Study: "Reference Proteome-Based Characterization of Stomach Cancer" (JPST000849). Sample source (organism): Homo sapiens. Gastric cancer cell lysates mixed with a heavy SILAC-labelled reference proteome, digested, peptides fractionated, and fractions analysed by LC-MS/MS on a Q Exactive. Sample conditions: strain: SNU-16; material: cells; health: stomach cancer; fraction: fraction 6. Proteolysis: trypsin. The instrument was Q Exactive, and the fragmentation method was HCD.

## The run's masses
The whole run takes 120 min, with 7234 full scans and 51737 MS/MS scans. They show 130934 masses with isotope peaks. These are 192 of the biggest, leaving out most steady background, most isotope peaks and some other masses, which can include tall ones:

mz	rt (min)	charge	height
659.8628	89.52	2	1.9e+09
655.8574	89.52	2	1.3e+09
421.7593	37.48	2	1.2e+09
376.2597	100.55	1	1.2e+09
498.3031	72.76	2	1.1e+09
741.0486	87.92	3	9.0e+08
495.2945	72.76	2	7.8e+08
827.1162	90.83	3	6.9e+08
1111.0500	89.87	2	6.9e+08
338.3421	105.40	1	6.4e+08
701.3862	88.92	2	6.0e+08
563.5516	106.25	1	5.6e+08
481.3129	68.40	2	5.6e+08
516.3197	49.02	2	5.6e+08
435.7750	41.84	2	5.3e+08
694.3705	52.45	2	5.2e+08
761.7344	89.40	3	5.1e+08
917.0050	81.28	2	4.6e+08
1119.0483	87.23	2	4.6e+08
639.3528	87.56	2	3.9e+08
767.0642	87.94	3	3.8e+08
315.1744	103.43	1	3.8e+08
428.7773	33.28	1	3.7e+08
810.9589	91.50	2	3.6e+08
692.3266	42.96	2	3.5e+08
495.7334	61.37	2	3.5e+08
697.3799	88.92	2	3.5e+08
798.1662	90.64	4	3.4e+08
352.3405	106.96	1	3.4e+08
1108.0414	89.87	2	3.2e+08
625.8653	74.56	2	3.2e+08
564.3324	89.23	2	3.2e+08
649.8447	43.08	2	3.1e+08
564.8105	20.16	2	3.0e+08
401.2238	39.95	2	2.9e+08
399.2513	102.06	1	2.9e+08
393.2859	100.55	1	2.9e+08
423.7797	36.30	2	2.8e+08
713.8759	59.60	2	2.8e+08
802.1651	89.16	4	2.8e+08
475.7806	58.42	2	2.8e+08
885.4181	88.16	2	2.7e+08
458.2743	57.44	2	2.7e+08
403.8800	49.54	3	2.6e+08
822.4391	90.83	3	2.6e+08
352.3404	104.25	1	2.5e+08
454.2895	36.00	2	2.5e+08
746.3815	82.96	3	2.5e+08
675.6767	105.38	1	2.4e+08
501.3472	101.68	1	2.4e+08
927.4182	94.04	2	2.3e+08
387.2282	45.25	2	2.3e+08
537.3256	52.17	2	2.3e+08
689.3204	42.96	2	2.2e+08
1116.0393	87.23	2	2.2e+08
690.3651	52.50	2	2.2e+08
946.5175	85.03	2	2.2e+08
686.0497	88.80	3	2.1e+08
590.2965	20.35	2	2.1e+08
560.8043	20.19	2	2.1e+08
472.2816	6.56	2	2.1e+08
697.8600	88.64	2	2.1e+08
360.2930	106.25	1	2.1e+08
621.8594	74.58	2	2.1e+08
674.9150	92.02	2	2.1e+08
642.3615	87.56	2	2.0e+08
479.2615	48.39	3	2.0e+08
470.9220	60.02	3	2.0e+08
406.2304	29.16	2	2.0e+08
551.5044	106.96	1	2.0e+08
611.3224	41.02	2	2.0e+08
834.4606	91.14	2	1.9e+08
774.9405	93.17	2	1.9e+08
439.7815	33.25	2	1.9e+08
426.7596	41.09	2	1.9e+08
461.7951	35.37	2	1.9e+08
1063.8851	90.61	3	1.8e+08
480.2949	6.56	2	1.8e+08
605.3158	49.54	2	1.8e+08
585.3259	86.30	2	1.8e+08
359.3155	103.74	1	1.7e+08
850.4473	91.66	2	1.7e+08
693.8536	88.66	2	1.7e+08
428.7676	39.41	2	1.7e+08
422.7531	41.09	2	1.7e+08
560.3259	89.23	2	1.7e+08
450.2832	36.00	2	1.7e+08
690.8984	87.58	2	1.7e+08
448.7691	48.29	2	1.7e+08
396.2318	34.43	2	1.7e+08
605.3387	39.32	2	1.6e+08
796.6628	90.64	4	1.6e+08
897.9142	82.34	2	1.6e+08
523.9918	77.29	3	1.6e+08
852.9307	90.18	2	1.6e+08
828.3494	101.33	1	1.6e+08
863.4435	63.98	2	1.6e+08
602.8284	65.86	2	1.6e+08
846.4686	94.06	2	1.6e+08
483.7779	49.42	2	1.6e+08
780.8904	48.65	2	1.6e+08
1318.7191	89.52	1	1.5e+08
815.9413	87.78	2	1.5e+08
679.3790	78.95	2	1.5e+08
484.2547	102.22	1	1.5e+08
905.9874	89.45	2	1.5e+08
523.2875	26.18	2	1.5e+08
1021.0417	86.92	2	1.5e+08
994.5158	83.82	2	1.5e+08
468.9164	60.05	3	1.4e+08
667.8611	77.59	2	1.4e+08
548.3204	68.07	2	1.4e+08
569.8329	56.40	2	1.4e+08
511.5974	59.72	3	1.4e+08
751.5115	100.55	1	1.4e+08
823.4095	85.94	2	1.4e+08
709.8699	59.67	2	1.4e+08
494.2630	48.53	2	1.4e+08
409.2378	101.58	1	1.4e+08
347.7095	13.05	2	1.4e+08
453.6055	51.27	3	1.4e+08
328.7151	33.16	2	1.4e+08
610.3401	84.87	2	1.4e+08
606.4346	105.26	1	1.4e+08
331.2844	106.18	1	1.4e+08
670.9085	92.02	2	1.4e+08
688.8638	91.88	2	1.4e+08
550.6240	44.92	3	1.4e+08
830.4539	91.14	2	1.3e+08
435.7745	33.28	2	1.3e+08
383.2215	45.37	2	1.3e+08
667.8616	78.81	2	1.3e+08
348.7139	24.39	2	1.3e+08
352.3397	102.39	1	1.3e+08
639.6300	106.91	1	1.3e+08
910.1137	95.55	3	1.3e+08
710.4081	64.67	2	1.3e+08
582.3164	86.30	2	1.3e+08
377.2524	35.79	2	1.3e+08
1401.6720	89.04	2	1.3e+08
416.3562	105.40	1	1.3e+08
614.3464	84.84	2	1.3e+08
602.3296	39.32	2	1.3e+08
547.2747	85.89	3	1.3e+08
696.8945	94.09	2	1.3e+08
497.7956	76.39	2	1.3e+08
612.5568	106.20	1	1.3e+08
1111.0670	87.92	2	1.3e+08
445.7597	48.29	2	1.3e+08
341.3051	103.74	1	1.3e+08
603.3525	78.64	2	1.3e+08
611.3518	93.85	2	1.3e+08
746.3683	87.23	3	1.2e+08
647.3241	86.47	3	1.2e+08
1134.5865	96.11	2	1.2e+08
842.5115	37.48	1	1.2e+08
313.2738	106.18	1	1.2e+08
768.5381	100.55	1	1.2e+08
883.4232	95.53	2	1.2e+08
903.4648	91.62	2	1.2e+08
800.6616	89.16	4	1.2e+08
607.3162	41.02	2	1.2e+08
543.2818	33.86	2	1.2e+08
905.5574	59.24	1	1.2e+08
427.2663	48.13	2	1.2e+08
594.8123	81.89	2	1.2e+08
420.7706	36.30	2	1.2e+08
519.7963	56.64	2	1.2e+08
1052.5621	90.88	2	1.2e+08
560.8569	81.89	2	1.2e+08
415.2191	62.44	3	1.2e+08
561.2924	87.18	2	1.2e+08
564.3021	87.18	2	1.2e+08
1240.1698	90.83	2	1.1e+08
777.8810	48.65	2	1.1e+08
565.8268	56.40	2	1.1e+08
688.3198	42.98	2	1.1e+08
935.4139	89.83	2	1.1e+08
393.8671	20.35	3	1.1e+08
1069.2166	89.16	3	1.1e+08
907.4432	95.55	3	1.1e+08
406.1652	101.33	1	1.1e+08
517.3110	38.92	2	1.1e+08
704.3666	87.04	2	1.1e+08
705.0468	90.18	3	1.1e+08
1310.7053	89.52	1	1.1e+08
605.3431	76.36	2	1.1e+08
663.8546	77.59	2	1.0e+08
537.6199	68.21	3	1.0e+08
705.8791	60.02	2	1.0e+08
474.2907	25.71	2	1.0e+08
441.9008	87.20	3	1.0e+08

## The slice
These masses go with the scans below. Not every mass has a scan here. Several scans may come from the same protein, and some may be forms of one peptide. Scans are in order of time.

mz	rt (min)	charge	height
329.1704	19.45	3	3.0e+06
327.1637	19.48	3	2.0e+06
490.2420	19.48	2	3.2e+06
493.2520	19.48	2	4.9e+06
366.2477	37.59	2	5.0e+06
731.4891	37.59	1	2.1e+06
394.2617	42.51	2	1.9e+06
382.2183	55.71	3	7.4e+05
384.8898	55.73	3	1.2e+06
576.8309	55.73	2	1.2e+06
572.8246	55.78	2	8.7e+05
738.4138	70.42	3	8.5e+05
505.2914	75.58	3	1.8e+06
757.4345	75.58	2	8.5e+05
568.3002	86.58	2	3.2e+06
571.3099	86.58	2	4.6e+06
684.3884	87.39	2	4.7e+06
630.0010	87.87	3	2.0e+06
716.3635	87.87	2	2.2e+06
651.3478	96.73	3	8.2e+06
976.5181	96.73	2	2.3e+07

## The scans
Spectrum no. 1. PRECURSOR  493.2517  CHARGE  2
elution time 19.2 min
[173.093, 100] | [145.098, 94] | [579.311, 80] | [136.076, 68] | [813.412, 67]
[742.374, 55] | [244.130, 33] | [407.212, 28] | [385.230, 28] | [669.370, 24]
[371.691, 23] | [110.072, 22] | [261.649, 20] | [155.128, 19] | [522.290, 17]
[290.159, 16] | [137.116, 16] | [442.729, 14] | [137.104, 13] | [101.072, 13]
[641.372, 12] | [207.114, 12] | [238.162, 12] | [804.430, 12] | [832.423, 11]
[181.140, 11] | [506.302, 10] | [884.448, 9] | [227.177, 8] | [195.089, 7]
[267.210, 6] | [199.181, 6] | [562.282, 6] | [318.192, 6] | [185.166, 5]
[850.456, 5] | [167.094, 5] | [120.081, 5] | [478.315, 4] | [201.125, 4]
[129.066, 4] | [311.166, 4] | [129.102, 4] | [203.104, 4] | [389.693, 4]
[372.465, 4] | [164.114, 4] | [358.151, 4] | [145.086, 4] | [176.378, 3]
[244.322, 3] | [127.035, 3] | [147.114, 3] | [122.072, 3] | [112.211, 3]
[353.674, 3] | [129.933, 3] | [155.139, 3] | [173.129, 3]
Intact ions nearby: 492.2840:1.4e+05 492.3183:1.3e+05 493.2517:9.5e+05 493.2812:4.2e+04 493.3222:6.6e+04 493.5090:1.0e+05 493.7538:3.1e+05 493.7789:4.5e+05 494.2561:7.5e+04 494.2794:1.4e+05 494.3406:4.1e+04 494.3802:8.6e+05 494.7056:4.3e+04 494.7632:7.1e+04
Top hit: TAAYGHFGR(+6.02)
ID confidence: 99%
Fragment assignments:
  181.140 y(1)
  238.162 y(2)
  385.230 y(3)
  522.290 y(4)
  261.649 y(4)(2+)
  579.311 y(5)
  290.159 y(5)(2+)
  742.374 y(6)
  371.691 y(6)(2+)
  813.412 y(7)
  407.212 y(7)(2+)
  884.448 y(8)
  442.729 y(8)(2+)
  173.093 b(2)
  244.130 b(3)
  164.114 y(1)-NH3
  562.282 y(5)-NH3
  145.098 a(2)
  167.094 int. GH-CO
  195.089 int. GH
  358.151 int. YGH
  110.072 imm(H)
  120.081 imm(F)
  136.076 imm(Y)

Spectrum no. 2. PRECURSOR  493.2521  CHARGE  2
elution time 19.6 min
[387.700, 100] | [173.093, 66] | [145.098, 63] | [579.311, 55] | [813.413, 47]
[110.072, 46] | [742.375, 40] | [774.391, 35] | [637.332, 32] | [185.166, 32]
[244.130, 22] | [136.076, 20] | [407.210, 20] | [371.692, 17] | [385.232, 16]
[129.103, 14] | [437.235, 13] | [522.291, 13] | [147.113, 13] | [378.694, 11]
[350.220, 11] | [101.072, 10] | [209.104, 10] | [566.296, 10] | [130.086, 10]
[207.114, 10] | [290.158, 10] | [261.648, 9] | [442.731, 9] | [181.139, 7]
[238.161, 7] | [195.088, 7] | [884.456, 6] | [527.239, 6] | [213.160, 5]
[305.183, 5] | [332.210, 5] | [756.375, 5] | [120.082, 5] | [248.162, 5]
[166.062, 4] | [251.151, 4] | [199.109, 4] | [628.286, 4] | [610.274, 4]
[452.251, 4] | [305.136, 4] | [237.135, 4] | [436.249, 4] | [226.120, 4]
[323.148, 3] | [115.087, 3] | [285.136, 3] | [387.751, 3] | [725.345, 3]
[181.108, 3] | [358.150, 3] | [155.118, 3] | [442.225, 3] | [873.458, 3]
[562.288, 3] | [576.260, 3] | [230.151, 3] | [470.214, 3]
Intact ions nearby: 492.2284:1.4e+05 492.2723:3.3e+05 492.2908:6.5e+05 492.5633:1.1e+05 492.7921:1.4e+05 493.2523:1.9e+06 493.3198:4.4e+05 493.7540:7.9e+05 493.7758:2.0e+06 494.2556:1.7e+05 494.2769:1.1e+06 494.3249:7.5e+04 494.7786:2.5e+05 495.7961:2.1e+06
Same precursor as scan 1 and at about the same time. The peaks in common include scan 1's y(5), y(5)(2+), y(6), y(6)(2+), y(7), y(7)(2+), y(8) and y(8)(2+).
Top hit: TAAYGHFGR(+6.02)
ID confidence: 99%
Fragment assignments:
  181.139 y(1)
  238.161 y(2)
  385.232 y(3)
  522.291 y(4)
  261.648 y(4)(2+)
  579.311 y(5)
  290.158 y(5)(2+)
  742.375 y(6)
  371.692 y(6)(2+)
  813.413 y(7)
  407.210 y(7)(2+)
  884.456 y(8)
  442.731 y(8)(2+)
  173.093 b(2)
  244.130 b(3)
  562.288 y(5)-NH3
  725.345 y(6)-NH3
  226.120 b(3)-H2O
  145.098 a(2)
  195.088 int. GH
  285.136 int. HF
  358.150 int. YGH
  110.072 imm(H)
  120.082 imm(F)
  136.076 imm(Y)

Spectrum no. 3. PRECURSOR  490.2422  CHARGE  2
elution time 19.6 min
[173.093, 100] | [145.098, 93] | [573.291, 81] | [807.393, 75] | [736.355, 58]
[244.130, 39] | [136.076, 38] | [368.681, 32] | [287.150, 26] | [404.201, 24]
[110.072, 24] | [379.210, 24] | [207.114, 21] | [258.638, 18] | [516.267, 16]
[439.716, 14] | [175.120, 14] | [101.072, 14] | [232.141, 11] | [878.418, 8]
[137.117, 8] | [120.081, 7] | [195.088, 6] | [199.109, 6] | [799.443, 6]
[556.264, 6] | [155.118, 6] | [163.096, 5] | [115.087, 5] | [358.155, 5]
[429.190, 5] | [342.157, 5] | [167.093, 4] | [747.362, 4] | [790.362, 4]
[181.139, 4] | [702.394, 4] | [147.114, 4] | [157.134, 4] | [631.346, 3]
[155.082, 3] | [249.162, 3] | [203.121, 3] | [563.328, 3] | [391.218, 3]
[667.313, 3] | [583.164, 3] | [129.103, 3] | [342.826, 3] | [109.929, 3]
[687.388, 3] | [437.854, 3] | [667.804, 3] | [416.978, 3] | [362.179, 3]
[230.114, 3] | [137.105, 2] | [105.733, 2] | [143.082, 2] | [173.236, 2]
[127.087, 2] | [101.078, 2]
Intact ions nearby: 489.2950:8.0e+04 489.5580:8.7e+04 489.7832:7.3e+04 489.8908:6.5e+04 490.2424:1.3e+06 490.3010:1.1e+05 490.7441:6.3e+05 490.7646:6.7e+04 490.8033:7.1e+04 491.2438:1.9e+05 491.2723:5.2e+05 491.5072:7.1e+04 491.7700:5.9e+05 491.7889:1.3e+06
Compared with scan 1, the neutral mass is about 6.02 Da lighter. Shared peaks include that scan's b(2) and b(3). Shifted by that mass, divided by the ion's charge: that scan's y(1) to 175.120, y(2) to 232.141, y(3) to 379.210, y(4) to 516.267, y(4)(2+) to 258.638.
Top hit: TAAYGHFGR
ID confidence: 99%
Fragment assignments:
  175.120 y(1)
  232.141 y(2)
  379.210 y(3)
  516.267 y(4)
  258.638 y(4)(2+)
  573.291 y(5)
  287.150 y(5)(2+)
  736.355 y(6)
  368.681 y(6)(2+)
  807.393 y(7)
  404.201 y(7)(2+)
  439.716 y(8)(2+)
  173.093 b(2)
  244.130 b(3)
  556.264 y(5)-NH3
  790.362 y(7)-NH3
  155.082 b(2)-H2O
  145.098 a(2)
  115.087 int. AA-CO
  143.082 int. AA
  167.093 int. GH-CO
  195.088 int. GH
  342.157 int. GHF
  358.155 int. YGH
  429.190 int. AYGH
  110.072 imm(H)
  120.081 imm(F)
  136.076 imm(Y)

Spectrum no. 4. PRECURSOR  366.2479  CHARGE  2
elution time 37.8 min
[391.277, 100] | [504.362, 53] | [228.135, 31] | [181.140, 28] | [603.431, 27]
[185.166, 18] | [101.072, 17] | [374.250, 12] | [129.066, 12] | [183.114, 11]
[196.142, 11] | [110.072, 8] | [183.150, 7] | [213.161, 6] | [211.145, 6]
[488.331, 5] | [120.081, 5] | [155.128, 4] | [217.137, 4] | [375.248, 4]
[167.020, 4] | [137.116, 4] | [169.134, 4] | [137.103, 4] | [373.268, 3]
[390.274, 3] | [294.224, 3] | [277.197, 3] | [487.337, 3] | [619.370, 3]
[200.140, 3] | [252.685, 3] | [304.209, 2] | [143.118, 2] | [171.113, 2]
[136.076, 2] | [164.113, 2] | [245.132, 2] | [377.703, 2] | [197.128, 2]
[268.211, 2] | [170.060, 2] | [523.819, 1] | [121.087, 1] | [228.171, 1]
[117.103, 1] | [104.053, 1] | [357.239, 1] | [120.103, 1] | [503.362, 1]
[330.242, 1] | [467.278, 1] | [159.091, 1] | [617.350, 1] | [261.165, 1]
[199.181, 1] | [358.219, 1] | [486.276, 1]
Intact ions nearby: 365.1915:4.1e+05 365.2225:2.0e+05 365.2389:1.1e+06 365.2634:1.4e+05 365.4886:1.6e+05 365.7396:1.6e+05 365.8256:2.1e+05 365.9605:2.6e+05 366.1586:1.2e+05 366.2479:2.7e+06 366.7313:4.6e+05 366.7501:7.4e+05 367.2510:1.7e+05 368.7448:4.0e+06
Top hit: GAVLPIR(+6.02)
ID confidence: 99%
Fragment assignments:
  181.140 y(1)
  294.224 y(2)
  391.277 y(3)
  504.362 y(4)
  252.685 y(4)(2+)
  603.431 y(5)
  129.066 b(2)
  228.135 b(3)
  164.113 y(1)-NH3
  277.197 y(2)-NH3
  373.268 y(3)-H2O
  374.250 y(3)-NH3
  487.337 y(4)-NH3
  101.072 a(2)
  200.140 a(3)
  357.239 parent-H2O(2+)
  143.118 int. AV-CO
  171.113 int. AV
  183.150 int. LP-CO
  185.166 int. VL-CO
  211.145 int. LP
  213.161 int. VL

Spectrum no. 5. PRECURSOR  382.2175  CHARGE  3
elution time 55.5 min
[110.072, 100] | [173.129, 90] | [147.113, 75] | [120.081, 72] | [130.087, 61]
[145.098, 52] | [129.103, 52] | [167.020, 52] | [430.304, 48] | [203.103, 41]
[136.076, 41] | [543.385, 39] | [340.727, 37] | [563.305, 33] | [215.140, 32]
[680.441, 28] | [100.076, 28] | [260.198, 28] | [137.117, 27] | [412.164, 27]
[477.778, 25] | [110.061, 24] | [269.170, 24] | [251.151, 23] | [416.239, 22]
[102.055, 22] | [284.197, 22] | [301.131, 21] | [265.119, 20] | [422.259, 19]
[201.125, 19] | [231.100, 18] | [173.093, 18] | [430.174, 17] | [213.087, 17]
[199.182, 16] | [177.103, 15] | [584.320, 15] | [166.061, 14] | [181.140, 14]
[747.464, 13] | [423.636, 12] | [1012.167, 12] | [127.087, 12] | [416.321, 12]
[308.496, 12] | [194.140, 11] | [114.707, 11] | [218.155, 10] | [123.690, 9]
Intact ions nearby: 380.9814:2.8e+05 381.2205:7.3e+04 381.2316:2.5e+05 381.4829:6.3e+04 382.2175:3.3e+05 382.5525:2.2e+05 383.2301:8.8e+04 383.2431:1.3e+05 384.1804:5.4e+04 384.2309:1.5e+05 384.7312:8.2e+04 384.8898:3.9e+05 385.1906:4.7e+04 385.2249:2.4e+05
Top hit: ATEYHLGLLK
ID confidence: 99%
Fragment assignments:
  147.113 y(1)
  260.198 y(2)
  430.304 y(4)
  543.385 y(5)
  680.441 y(6)
  340.727 y(6)(2+)
  422.259 y(7)(2+)
  173.093 b(2)
  129.103 y(1)-H2O
  130.087 y(1)-NH3
  477.778 y(8)-H2O(2+)
  145.098 a(2)
  284.197 int. LGL
  412.164 int. EYH-H2O
  430.174 int. EYH
  102.055 imm(E)
  110.072 imm(H)
  136.076 imm(Y)

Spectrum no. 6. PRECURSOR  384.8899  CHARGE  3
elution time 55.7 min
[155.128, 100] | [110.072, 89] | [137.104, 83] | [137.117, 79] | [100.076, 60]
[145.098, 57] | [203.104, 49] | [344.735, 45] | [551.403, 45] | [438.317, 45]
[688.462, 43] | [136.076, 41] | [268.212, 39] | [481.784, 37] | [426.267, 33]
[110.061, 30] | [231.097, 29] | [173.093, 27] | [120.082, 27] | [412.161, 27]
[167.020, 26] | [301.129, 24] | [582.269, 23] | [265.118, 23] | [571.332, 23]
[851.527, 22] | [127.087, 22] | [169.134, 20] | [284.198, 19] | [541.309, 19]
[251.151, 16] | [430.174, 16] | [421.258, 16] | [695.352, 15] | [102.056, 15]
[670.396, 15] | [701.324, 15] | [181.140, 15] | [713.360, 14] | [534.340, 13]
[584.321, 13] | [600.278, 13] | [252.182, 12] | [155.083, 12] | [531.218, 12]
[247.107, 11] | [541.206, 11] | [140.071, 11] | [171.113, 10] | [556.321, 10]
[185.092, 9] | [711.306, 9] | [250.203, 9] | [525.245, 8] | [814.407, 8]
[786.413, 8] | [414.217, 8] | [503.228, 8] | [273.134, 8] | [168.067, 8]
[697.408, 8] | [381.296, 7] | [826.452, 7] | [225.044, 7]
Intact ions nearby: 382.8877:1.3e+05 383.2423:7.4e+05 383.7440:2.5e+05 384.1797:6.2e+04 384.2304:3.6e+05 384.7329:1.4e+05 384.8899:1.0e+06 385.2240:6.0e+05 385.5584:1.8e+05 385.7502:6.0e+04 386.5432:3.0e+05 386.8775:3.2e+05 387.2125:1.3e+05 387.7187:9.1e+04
Relative to scan 5, this peptide measures about 8.02 Da heavier. Recurring here: that scan's b(2). Moved by the same mass: that scan's y(1) to 155.128, y(2) to 268.212, y(4) to 438.317, y(5) to 551.403, y(6) to 688.462.
Top hit: ATEYHLGLLK(+8.01)
ID confidence: 99%
Fragment assignments:
  155.128 y(1)
  268.212 y(2)
  381.296 y(3)
  438.317 y(4)
  551.403 y(5)
  688.462 y(6)
  344.735 y(6)(2+)
  851.527 y(7)
  426.267 y(7)(2+)
  541.309 y(9)(2+)
  173.093 b(2)
  137.117 y(1)-H2O
  250.203 y(2)-H2O
  481.784 y(8)-H2O(2+)
  155.083 b(2)-H2O
  145.098 a(2)
  171.113 int. LG
  203.104 int. TE-CO
  231.097 int. TE
  251.151 int. HL
  273.134 int. YH-CO
  284.198 int. LGL
  301.129 int. YH
  412.161 int. EYH-H2O
  414.217 int. YHL
  421.258 int. HLGL
  430.174 int. EYH
  531.218 int. TEYH
  102.056 imm(E)
  110.072 imm(H)
  136.076 imm(Y)

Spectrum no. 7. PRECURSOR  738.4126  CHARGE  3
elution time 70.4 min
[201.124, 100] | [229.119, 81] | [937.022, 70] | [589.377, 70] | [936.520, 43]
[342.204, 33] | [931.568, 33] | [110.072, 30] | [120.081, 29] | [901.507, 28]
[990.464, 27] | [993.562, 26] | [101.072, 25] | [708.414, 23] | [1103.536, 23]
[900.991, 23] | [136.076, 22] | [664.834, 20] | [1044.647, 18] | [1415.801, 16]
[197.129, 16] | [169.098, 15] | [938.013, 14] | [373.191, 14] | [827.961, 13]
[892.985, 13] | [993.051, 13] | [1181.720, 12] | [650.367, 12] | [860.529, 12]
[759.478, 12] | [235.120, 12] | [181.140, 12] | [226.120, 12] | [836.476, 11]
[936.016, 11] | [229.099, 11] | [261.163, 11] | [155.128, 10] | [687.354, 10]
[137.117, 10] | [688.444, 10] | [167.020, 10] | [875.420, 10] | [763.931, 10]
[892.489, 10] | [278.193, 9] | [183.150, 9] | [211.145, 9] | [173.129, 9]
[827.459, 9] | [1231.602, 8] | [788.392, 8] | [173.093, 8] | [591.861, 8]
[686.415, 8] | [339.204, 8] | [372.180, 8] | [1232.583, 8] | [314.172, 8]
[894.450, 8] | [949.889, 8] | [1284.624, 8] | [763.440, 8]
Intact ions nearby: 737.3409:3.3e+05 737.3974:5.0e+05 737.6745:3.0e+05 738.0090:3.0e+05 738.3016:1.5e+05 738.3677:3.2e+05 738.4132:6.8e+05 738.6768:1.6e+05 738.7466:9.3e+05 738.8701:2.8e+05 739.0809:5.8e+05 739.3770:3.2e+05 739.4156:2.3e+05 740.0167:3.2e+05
Top hit: DLLAEQQPHHLATAVPLTPR(+6.02)
ID confidence: 99%
Fragment assignments:
  181.140 y(1)
  278.193 y(2)
  589.377 y(5)
  688.444 y(6)
  759.478 y(7)
  860.529 y(8)
  931.568 y(9)
  1044.647 y(10)
  1181.720 y(11)
  1415.801 y(13)
  708.414 y(13)(2+)
  836.476 y(15)(2+)
  900.991 y(16)(2+)
  936.520 y(17)(2+)
  993.051 y(18)(2+)
  229.119 b(2)
  342.204 b(3)
  261.163 y(2)-NH3
  763.440 y(14)-H2O(2+)
  763.931 y(14)-NH3(2+)
  827.459 y(15)-H2O(2+)
  827.961 y(15)-NH3(2+)
  892.489 y(16)-NH3(2+)
  201.124 a(2)
  173.093 int. AT
  183.150 int. PL-CO
  197.129 int. VP
  211.145 int. PL
  226.120 int. QP
  235.120 int. PH
  314.172 int. LAE
  372.180 int. PHH
  101.072 imm(Q)
  110.072 imm(H)
  892.985 y(16)-NH3(2+) iso1
  937.022 y(17)(2+) iso1

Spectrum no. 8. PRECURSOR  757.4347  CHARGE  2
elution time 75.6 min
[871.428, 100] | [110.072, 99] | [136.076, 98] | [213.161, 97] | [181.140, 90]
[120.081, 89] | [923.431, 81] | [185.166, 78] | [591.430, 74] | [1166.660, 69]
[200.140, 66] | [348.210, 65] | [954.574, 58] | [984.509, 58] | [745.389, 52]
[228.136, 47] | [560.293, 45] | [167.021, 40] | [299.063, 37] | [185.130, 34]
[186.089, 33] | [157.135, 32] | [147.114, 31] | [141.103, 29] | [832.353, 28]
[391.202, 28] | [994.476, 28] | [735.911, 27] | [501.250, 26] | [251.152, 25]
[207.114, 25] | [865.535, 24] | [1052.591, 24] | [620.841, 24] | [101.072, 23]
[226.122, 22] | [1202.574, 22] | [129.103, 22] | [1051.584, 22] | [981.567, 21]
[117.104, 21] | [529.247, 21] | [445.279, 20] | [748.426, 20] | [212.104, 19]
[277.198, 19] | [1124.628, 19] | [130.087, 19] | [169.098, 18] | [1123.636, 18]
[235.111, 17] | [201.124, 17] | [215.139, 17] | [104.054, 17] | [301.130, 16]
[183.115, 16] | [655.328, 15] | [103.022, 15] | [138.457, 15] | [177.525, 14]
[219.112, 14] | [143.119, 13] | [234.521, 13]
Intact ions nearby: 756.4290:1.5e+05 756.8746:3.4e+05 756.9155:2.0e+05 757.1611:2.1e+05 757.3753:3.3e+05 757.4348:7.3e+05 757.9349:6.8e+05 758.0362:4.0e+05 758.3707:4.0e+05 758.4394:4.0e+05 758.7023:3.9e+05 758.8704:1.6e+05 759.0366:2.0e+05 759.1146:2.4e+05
Top hit: GQR(+6.02)PDFTDAIILR(+6.02)
ID confidence: 99%
Fragment assignments:
  181.140 y(1)
  591.430 y(5)
  954.574 y(8)
  1166.660 y(10)
  186.089 b(2)
  348.210 b(3)
  560.293 b(5)
  923.431 b(8)
  994.476 b(9)
  277.198 y(2)-NH3
  1051.584 y(9)-H2O
  1052.591 y(9)-NH3
  748.426 parent-H2O(2+)
  101.072 imm(Q)
  120.081 imm(F)

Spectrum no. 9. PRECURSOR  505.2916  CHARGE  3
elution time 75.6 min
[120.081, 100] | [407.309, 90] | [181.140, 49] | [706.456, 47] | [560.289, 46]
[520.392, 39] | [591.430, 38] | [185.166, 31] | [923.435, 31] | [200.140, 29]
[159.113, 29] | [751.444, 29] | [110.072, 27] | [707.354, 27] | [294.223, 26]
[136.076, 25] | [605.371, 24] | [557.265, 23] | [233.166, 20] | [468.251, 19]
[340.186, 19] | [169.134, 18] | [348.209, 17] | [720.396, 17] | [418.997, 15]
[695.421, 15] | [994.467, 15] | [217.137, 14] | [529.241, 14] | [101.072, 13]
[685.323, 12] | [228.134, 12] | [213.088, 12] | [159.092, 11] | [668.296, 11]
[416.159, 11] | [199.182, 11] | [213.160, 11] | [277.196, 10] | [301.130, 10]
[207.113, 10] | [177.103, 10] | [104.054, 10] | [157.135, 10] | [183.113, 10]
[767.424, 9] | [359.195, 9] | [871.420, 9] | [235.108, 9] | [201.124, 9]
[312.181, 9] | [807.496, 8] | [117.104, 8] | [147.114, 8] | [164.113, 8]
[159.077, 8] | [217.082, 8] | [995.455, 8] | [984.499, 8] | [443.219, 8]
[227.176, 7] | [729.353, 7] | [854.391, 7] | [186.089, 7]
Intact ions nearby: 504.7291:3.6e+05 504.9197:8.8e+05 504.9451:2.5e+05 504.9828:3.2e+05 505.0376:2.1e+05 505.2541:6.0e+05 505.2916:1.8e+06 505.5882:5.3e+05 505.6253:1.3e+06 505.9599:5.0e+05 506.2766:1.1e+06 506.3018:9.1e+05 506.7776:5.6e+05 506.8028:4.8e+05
The same neutral mass as scan 8, at another charge and at about the same time. Shared peaks include scan 8's b(2), b(3), b(5), b(8), b(9), y(1) and y(5).
Top hit: GQR(+6.02)PDFTDAIILR(+6.02)
ID confidence: 99%
Fragment assignments:
  181.140 y(1)
  294.223 y(2)
  407.309 y(3)
  520.392 y(4)
  591.430 y(5)
  706.456 y(6)
  186.089 b(2)
  348.209 b(3)
  560.289 b(5)
  707.354 b(6)
  923.435 b(8)
  994.467 b(9)
  164.113 y(1)-NH3
  277.196 y(2)-NH3
  199.182 int. II-CO
  213.088 int. PD
  217.082 int. TD
  227.176 int. II
  101.072 imm(Q)
  120.081 imm(F)

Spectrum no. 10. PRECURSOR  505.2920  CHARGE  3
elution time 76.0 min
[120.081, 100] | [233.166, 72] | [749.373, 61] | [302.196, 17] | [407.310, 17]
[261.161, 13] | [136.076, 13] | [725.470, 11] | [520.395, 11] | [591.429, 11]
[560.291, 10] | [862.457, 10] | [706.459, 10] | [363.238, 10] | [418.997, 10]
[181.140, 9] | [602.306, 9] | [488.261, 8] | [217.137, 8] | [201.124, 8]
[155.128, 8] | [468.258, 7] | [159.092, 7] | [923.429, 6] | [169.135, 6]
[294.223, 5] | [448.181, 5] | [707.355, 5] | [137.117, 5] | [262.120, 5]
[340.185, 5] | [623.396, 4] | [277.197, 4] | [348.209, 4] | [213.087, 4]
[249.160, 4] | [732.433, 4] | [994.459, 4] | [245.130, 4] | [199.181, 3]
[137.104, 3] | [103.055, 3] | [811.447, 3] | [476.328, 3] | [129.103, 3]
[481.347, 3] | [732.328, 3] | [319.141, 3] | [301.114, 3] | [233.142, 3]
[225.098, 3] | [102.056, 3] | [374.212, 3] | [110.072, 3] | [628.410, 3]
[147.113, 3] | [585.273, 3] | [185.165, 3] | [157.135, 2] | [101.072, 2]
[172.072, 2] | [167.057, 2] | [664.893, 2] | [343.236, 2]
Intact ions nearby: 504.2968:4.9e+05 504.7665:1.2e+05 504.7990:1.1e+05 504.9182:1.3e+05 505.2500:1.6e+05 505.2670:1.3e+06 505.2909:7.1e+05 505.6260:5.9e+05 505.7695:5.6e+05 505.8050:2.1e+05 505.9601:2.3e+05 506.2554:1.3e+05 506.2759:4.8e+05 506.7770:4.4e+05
The same neutral mass as scan 8, in a different charge state and at about the same time. Recurring here: scan 8's b(3), b(5), b(8), b(9), y(1) and y(5).
Top hit: GQR(+6.02)PDFTDAIILR(+6.02)
ID confidence: 99%
Fragment assignments:
  181.140 y(1)
  294.223 y(2)
  407.310 y(3)
  520.395 y(4)
  591.429 y(5)
  706.459 y(6)
  664.893 y(11)(2+)
  348.209 b(3)
  560.291 b(5)
  707.355 b(6)
  923.429 b(8)
  994.459 b(9)
  277.197 y(2)-NH3
  602.306 b(11)-NH3(2+)
  101.072 imm(Q)
  120.081 imm(F)

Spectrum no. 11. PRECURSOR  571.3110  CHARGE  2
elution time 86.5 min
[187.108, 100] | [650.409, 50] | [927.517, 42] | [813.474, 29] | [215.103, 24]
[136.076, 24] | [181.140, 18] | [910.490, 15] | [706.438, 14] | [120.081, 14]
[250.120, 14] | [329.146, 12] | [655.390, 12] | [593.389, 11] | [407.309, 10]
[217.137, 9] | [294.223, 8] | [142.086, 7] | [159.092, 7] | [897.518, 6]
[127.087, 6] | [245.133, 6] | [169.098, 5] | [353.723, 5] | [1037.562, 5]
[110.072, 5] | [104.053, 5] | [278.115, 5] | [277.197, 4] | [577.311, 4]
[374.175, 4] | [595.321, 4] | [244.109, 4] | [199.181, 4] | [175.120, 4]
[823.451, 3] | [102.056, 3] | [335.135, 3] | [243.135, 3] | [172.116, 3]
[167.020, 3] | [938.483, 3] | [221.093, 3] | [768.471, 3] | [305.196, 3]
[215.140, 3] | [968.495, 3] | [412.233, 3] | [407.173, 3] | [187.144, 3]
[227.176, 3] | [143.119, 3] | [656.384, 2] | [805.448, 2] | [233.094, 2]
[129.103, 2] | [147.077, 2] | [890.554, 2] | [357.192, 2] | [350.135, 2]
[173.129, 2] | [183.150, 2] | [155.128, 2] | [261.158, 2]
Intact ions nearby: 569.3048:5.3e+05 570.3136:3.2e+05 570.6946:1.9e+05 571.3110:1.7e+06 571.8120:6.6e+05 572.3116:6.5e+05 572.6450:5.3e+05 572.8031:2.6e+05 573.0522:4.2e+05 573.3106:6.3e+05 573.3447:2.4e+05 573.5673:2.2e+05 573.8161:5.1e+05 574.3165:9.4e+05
Top hit: DVNYGWIIR(+6.02)
ID confidence: 99%
Fragment assignments:
  181.140 y(1)
  294.223 y(2)
  407.309 y(3)
  593.389 y(4)
  650.409 y(5)
  813.474 y(6)
  927.517 y(7)
  215.103 b(2)
  329.146 b(3)
  277.197 y(2)-NH3
  910.490 y(7)-NH3
  187.108 a(2)
  199.181 int. II-CO
  221.093 int. YG
  227.176 int. II
  244.109 int. GW
  250.120 int. NY-CO
  278.115 int. NY
  335.135 int. NYG
  357.192 int. GWI
  407.173 int. YGW
  136.076 imm(Y)
  159.092 imm(W)

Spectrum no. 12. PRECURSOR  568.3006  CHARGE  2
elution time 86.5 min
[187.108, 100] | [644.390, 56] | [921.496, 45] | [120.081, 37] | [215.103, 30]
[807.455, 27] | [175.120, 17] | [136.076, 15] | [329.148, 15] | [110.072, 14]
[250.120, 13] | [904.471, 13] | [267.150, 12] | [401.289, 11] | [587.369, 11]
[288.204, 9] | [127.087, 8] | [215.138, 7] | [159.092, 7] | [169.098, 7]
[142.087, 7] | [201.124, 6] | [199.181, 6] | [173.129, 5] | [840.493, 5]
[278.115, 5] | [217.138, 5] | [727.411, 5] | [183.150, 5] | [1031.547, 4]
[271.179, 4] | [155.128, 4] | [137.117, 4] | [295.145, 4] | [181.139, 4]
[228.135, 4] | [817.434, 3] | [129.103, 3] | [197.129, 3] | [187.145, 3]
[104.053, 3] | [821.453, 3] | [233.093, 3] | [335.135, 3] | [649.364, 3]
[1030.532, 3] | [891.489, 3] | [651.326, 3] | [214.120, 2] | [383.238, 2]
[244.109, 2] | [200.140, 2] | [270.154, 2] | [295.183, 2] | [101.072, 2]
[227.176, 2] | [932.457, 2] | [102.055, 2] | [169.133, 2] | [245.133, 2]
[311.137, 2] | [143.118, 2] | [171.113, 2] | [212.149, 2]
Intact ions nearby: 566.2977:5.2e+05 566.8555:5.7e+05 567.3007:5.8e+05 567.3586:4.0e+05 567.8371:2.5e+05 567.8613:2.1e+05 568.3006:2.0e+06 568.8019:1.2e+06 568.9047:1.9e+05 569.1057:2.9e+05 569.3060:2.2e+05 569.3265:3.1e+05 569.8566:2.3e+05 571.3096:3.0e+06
Relative to scan 11, this peptide measures about 6.02 Da lighter. The peaks in common include that scan's b(2) and b(3). Moved by the same mass: scan 11's y(1) to 175.120, y(2) to 288.204, y(3) to 401.289, y(4) to 587.369, y(5) to 644.390.
Top hit: DVNYGWIIR
ID confidence: 99%
Fragment assignments:
  175.120 y(1)
  288.204 y(2)
  401.289 y(3)
  587.369 y(4)
  644.390 y(5)
  807.455 y(6)
  921.496 y(7)
  215.103 b(2)
  329.148 b(3)
  271.179 y(2)-NH3
  904.471 y(7)-NH3
  311.137 b(3)-H2O
  187.108 a(2)
  199.181 int. II-CO
  214.120 int. VN
  227.176 int. II
  244.109 int. GW
  250.120 int. NY-CO
  278.115 int. NY
  335.135 int. NYG
  136.076 imm(Y)
  159.092 imm(W)

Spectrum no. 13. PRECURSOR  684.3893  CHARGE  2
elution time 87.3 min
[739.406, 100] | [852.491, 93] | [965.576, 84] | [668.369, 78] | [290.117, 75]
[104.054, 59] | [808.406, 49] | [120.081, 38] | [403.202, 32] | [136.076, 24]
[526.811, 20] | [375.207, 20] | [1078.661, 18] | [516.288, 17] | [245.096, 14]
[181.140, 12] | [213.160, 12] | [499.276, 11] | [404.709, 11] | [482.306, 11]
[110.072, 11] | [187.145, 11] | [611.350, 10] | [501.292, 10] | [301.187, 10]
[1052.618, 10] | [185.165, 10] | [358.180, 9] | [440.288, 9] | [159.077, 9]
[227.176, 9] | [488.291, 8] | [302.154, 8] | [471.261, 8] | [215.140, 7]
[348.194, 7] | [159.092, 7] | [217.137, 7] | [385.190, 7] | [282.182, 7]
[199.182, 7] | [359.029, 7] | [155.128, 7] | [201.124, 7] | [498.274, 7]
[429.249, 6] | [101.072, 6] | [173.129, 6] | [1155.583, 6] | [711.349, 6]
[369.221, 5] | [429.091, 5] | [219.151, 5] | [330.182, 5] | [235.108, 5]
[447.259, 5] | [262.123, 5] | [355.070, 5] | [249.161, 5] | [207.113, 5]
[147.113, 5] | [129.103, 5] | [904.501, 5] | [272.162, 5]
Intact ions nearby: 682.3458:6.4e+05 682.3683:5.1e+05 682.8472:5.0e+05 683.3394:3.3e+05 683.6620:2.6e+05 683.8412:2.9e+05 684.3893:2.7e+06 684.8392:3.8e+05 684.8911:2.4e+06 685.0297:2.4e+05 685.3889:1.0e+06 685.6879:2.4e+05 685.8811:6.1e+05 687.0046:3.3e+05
Top hit: TGMILLAGEITSR(+6.02)
ID confidence: 99%
Fragment assignments:
  181.140 y(1)
  369.221 y(3)
  482.306 y(4)
  611.350 y(5)
  668.369 y(6)
  739.406 y(7)
  852.491 y(8)
  965.576 y(9)
  1078.661 y(10)
  159.077 b(2)
  290.117 b(3)
  403.202 b(4)
  516.288 b(5)
  385.190 b(4)-H2O
  498.274 b(5)-H2O
  262.123 a(3)
  375.207 a(4)
  488.291 a(5)
  187.145 int. IT-CO
  199.182 int. IL-CO
  215.140 int. IT
  227.176 int. IL
  302.154 int. GMI
  104.054 imm(M)

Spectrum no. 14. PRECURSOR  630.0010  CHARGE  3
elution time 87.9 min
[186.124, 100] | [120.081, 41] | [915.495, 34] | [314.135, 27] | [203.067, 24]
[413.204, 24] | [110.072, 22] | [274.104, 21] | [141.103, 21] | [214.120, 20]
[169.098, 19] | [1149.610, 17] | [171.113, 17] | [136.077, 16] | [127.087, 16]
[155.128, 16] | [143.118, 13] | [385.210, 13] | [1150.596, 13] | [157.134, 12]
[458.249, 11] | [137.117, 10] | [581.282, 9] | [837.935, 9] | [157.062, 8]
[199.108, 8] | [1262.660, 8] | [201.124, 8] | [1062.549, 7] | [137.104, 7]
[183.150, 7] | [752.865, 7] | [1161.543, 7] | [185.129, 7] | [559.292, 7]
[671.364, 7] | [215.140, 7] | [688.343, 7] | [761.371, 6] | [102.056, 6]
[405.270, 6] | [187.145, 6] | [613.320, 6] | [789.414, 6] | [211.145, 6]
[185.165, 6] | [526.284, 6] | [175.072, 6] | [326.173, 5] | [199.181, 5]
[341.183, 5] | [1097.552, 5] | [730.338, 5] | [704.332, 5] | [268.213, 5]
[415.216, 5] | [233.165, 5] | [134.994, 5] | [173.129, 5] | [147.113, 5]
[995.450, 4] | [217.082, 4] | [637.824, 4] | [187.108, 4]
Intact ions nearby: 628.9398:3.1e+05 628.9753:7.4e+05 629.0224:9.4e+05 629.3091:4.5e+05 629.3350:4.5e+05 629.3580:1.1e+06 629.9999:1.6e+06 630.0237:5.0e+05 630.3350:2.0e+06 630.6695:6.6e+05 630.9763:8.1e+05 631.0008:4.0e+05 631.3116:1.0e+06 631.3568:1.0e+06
Top hit: NVPTDVLSFPFHEHLK(+8.01)
ID confidence: 99%
Fragment assignments:
  155.128 y(1)
  268.213 y(2)
  405.270 y(3)
  671.364 y(5)
  915.495 y(7)
  458.249 y(7)(2+)
  1062.549 y(8)
  1149.610 y(9)
  1262.660 y(10)
  789.414 y(13)(2+)
  837.935 y(14)(2+)
  214.120 b(2)
  137.117 y(1)-H2O
  186.124 a(2)
  171.113 int. PT-CO
  173.129 int. LS-CO
  199.108 int. PT
  201.124 int. LS
  217.082 int. TD
  314.135 int. PTD
  413.204 int. VPTD
  526.284 int. PTDVL
  613.320 int. PTDVLS
  761.371 int. PFHEHL
  102.056 imm(E)
  110.072 imm(H)
  120.081 imm(F)

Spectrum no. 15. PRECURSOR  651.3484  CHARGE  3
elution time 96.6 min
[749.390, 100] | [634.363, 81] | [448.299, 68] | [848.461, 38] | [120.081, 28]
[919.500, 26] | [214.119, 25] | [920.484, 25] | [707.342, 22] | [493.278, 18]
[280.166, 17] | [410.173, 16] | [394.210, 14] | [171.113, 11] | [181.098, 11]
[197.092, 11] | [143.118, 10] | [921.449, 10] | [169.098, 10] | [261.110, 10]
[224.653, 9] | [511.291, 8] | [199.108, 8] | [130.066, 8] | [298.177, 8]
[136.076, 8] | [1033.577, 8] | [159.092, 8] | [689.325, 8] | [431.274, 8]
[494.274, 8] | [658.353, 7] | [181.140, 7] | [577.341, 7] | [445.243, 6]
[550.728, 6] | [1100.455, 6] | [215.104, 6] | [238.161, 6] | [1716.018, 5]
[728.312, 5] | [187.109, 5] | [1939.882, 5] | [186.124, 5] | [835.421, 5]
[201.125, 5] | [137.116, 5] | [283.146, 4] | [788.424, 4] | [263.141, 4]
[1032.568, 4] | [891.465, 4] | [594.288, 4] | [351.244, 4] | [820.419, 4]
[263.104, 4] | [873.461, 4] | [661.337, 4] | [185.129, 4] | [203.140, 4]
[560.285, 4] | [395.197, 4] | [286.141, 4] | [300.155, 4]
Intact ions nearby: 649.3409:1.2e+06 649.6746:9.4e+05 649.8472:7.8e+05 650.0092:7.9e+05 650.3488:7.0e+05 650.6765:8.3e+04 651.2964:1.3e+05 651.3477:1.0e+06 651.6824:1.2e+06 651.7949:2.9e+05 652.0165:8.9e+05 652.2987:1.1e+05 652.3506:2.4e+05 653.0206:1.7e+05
Top hit: VNPTVFFDIAVDGEPLGR(+6.02)
ID confidence: 99%
Fragment assignments:
  181.140 y(1)
  238.161 y(2)
  351.244 y(3)
  448.299 y(4)
  224.653 y(4)(2+)
  577.341 y(5)
  634.363 y(6)
  749.390 y(7)
  848.461 y(8)
  919.500 y(9)
  1032.568 y(10)
  214.119 b(2)
  511.291 b(5)
  658.353 b(6)
  431.274 y(4)-NH3
  280.166 y(5)-H2O(2+)
  197.092 b(2)-NH3
  394.210 b(4)-H2O
  395.197 b(4)-NH3
  493.278 b(5)-H2O
  186.124 a(2)
  143.118 int. AV-CO
  171.113 int. AV
  181.098 int. PT-H2O
  185.129 int. IA
  187.109 int. VD-CO
  199.108 int. PT
  201.125 int. TV
  215.104 int. VD
  263.104 int. FD
  286.141 int. AVD
  298.177 int. PTV
  300.155 int. DIA
  410.173 int. FFD
  445.243 int. PTVF
  707.342 int. PTVFFD
  120.081 imm(F)

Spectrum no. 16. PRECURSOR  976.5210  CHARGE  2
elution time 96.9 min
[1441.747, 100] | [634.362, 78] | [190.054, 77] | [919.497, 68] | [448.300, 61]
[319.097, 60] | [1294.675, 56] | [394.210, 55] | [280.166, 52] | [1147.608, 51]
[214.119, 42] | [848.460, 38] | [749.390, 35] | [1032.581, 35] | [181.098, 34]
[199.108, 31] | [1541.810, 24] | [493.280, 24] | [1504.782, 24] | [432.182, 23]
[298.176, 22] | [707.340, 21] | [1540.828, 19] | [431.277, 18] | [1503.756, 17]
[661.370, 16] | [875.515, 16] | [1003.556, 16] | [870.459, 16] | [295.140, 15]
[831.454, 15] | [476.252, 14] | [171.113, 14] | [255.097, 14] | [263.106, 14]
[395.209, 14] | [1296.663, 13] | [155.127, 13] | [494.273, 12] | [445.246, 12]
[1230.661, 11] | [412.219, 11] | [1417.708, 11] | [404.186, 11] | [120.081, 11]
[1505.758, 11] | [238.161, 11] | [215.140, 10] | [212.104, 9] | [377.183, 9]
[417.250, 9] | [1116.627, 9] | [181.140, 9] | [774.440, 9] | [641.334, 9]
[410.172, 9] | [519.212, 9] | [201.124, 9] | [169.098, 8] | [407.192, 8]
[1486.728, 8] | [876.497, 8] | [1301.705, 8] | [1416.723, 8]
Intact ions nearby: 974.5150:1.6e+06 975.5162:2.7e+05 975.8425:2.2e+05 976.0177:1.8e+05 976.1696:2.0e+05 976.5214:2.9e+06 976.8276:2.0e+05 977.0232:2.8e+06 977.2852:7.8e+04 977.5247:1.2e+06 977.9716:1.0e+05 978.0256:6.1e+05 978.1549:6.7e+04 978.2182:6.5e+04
The same neutral mass as scan 15, in a different charge state and at about the same time. Shared peaks include scan 15's y(1), y(2), y(4), y(6), y(7), y(8), y(9) and y(10).
Top hit: VNPTVFFDIAVDGEPLGR(+6.02)
ID confidence: 99%
Fragment assignments:
  181.140 y(1)
  238.161 y(2)
  448.300 y(4)
  634.362 y(6)
  749.390 y(7)
  848.460 y(8)
  919.497 y(9)
  1032.581 y(10)
  1147.608 y(11)
  1294.675 y(12)
  1441.747 y(13)
  1540.828 y(14)
  214.119 b(2)
  412.219 b(4)
  431.277 y(4)-NH3
  394.210 b(4)-H2O
  493.280 b(5)-H2O
  641.334 b(6)-NH3
  1486.728 b(14)-H2O
  171.113 int. AV
  181.098 int. PT-H2O
  199.108 int. PT
  201.124 int. TV
  212.104 int. NP
  280.166 int. PTV-H2O
  298.176 int. PTV
  410.172 int. FFD
  445.246 int. PTVF
  707.340 int. PTVFFD
  120.081 imm(F)

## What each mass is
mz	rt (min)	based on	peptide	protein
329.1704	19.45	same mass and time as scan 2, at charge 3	TAAYGHFGR(+6.02)	MAT2A
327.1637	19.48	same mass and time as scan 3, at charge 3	TAAYGHFGR	MAT2A
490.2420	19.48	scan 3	TAAYGHFGR	MAT2A
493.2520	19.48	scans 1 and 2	TAAYGHFGR(+6.02)	MAT2A
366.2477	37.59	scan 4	GAVLPIR(+6.02)	MAT2A
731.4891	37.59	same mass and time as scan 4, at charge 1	GAVLPIR(+6.02)	MAT2A
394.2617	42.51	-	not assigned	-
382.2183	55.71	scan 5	ATEYHLGLLK	DRG2
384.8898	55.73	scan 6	ATEYHLGLLK(+8.01)	DRG2
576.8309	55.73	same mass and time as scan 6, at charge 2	ATEYHLGLLK(+8.01)	DRG2
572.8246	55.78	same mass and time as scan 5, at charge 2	ATEYHLGLLK	DRG2
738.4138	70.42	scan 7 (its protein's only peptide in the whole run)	DLLAEQQPHHLATAVPLTPR(+6.02)	EEPD1 (rests on one peptide)
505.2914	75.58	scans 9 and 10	GQR(+6.02)PDFTDAIILR(+6.02)	DRG2
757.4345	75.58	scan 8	GQR(+6.02)PDFTDAIILR(+6.02)	DRG2
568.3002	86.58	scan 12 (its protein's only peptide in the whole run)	DVNYGWIIR	MT-CYB (rests on one peptide)
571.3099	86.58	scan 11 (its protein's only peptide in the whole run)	DVNYGWIIR(+6.02)	MT-CYB (rests on one peptide)
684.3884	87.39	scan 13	TGMILLAGEITSR(+6.02)	MAT2A
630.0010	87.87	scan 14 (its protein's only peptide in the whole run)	NVPTDVLSFPFHEHLK(+8.01)	YBEY (rests on one peptide)
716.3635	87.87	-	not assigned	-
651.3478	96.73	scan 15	VNPTVFFDIAVDGEPLGR(+6.02)	PPIA
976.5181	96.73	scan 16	VNPTVFFDIAVDGEPLGR(+6.02)	PPIA

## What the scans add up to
- Scans 1, 2, 3, 4 and 13: 3 peptides of S-adenosylmethionine synthase isoform type-2 (MAT2A, P31153). These scans cover residues 62-74, 193-199 and 374-382 of its 395 residues.
- Scans 5, 6, 8, 9 and 10: 2 peptides of Developmentally-regulated GTP-binding protein 2 (DRG2, P55039). These scans cover residues 22-31 and 298-310 of its 364 residues.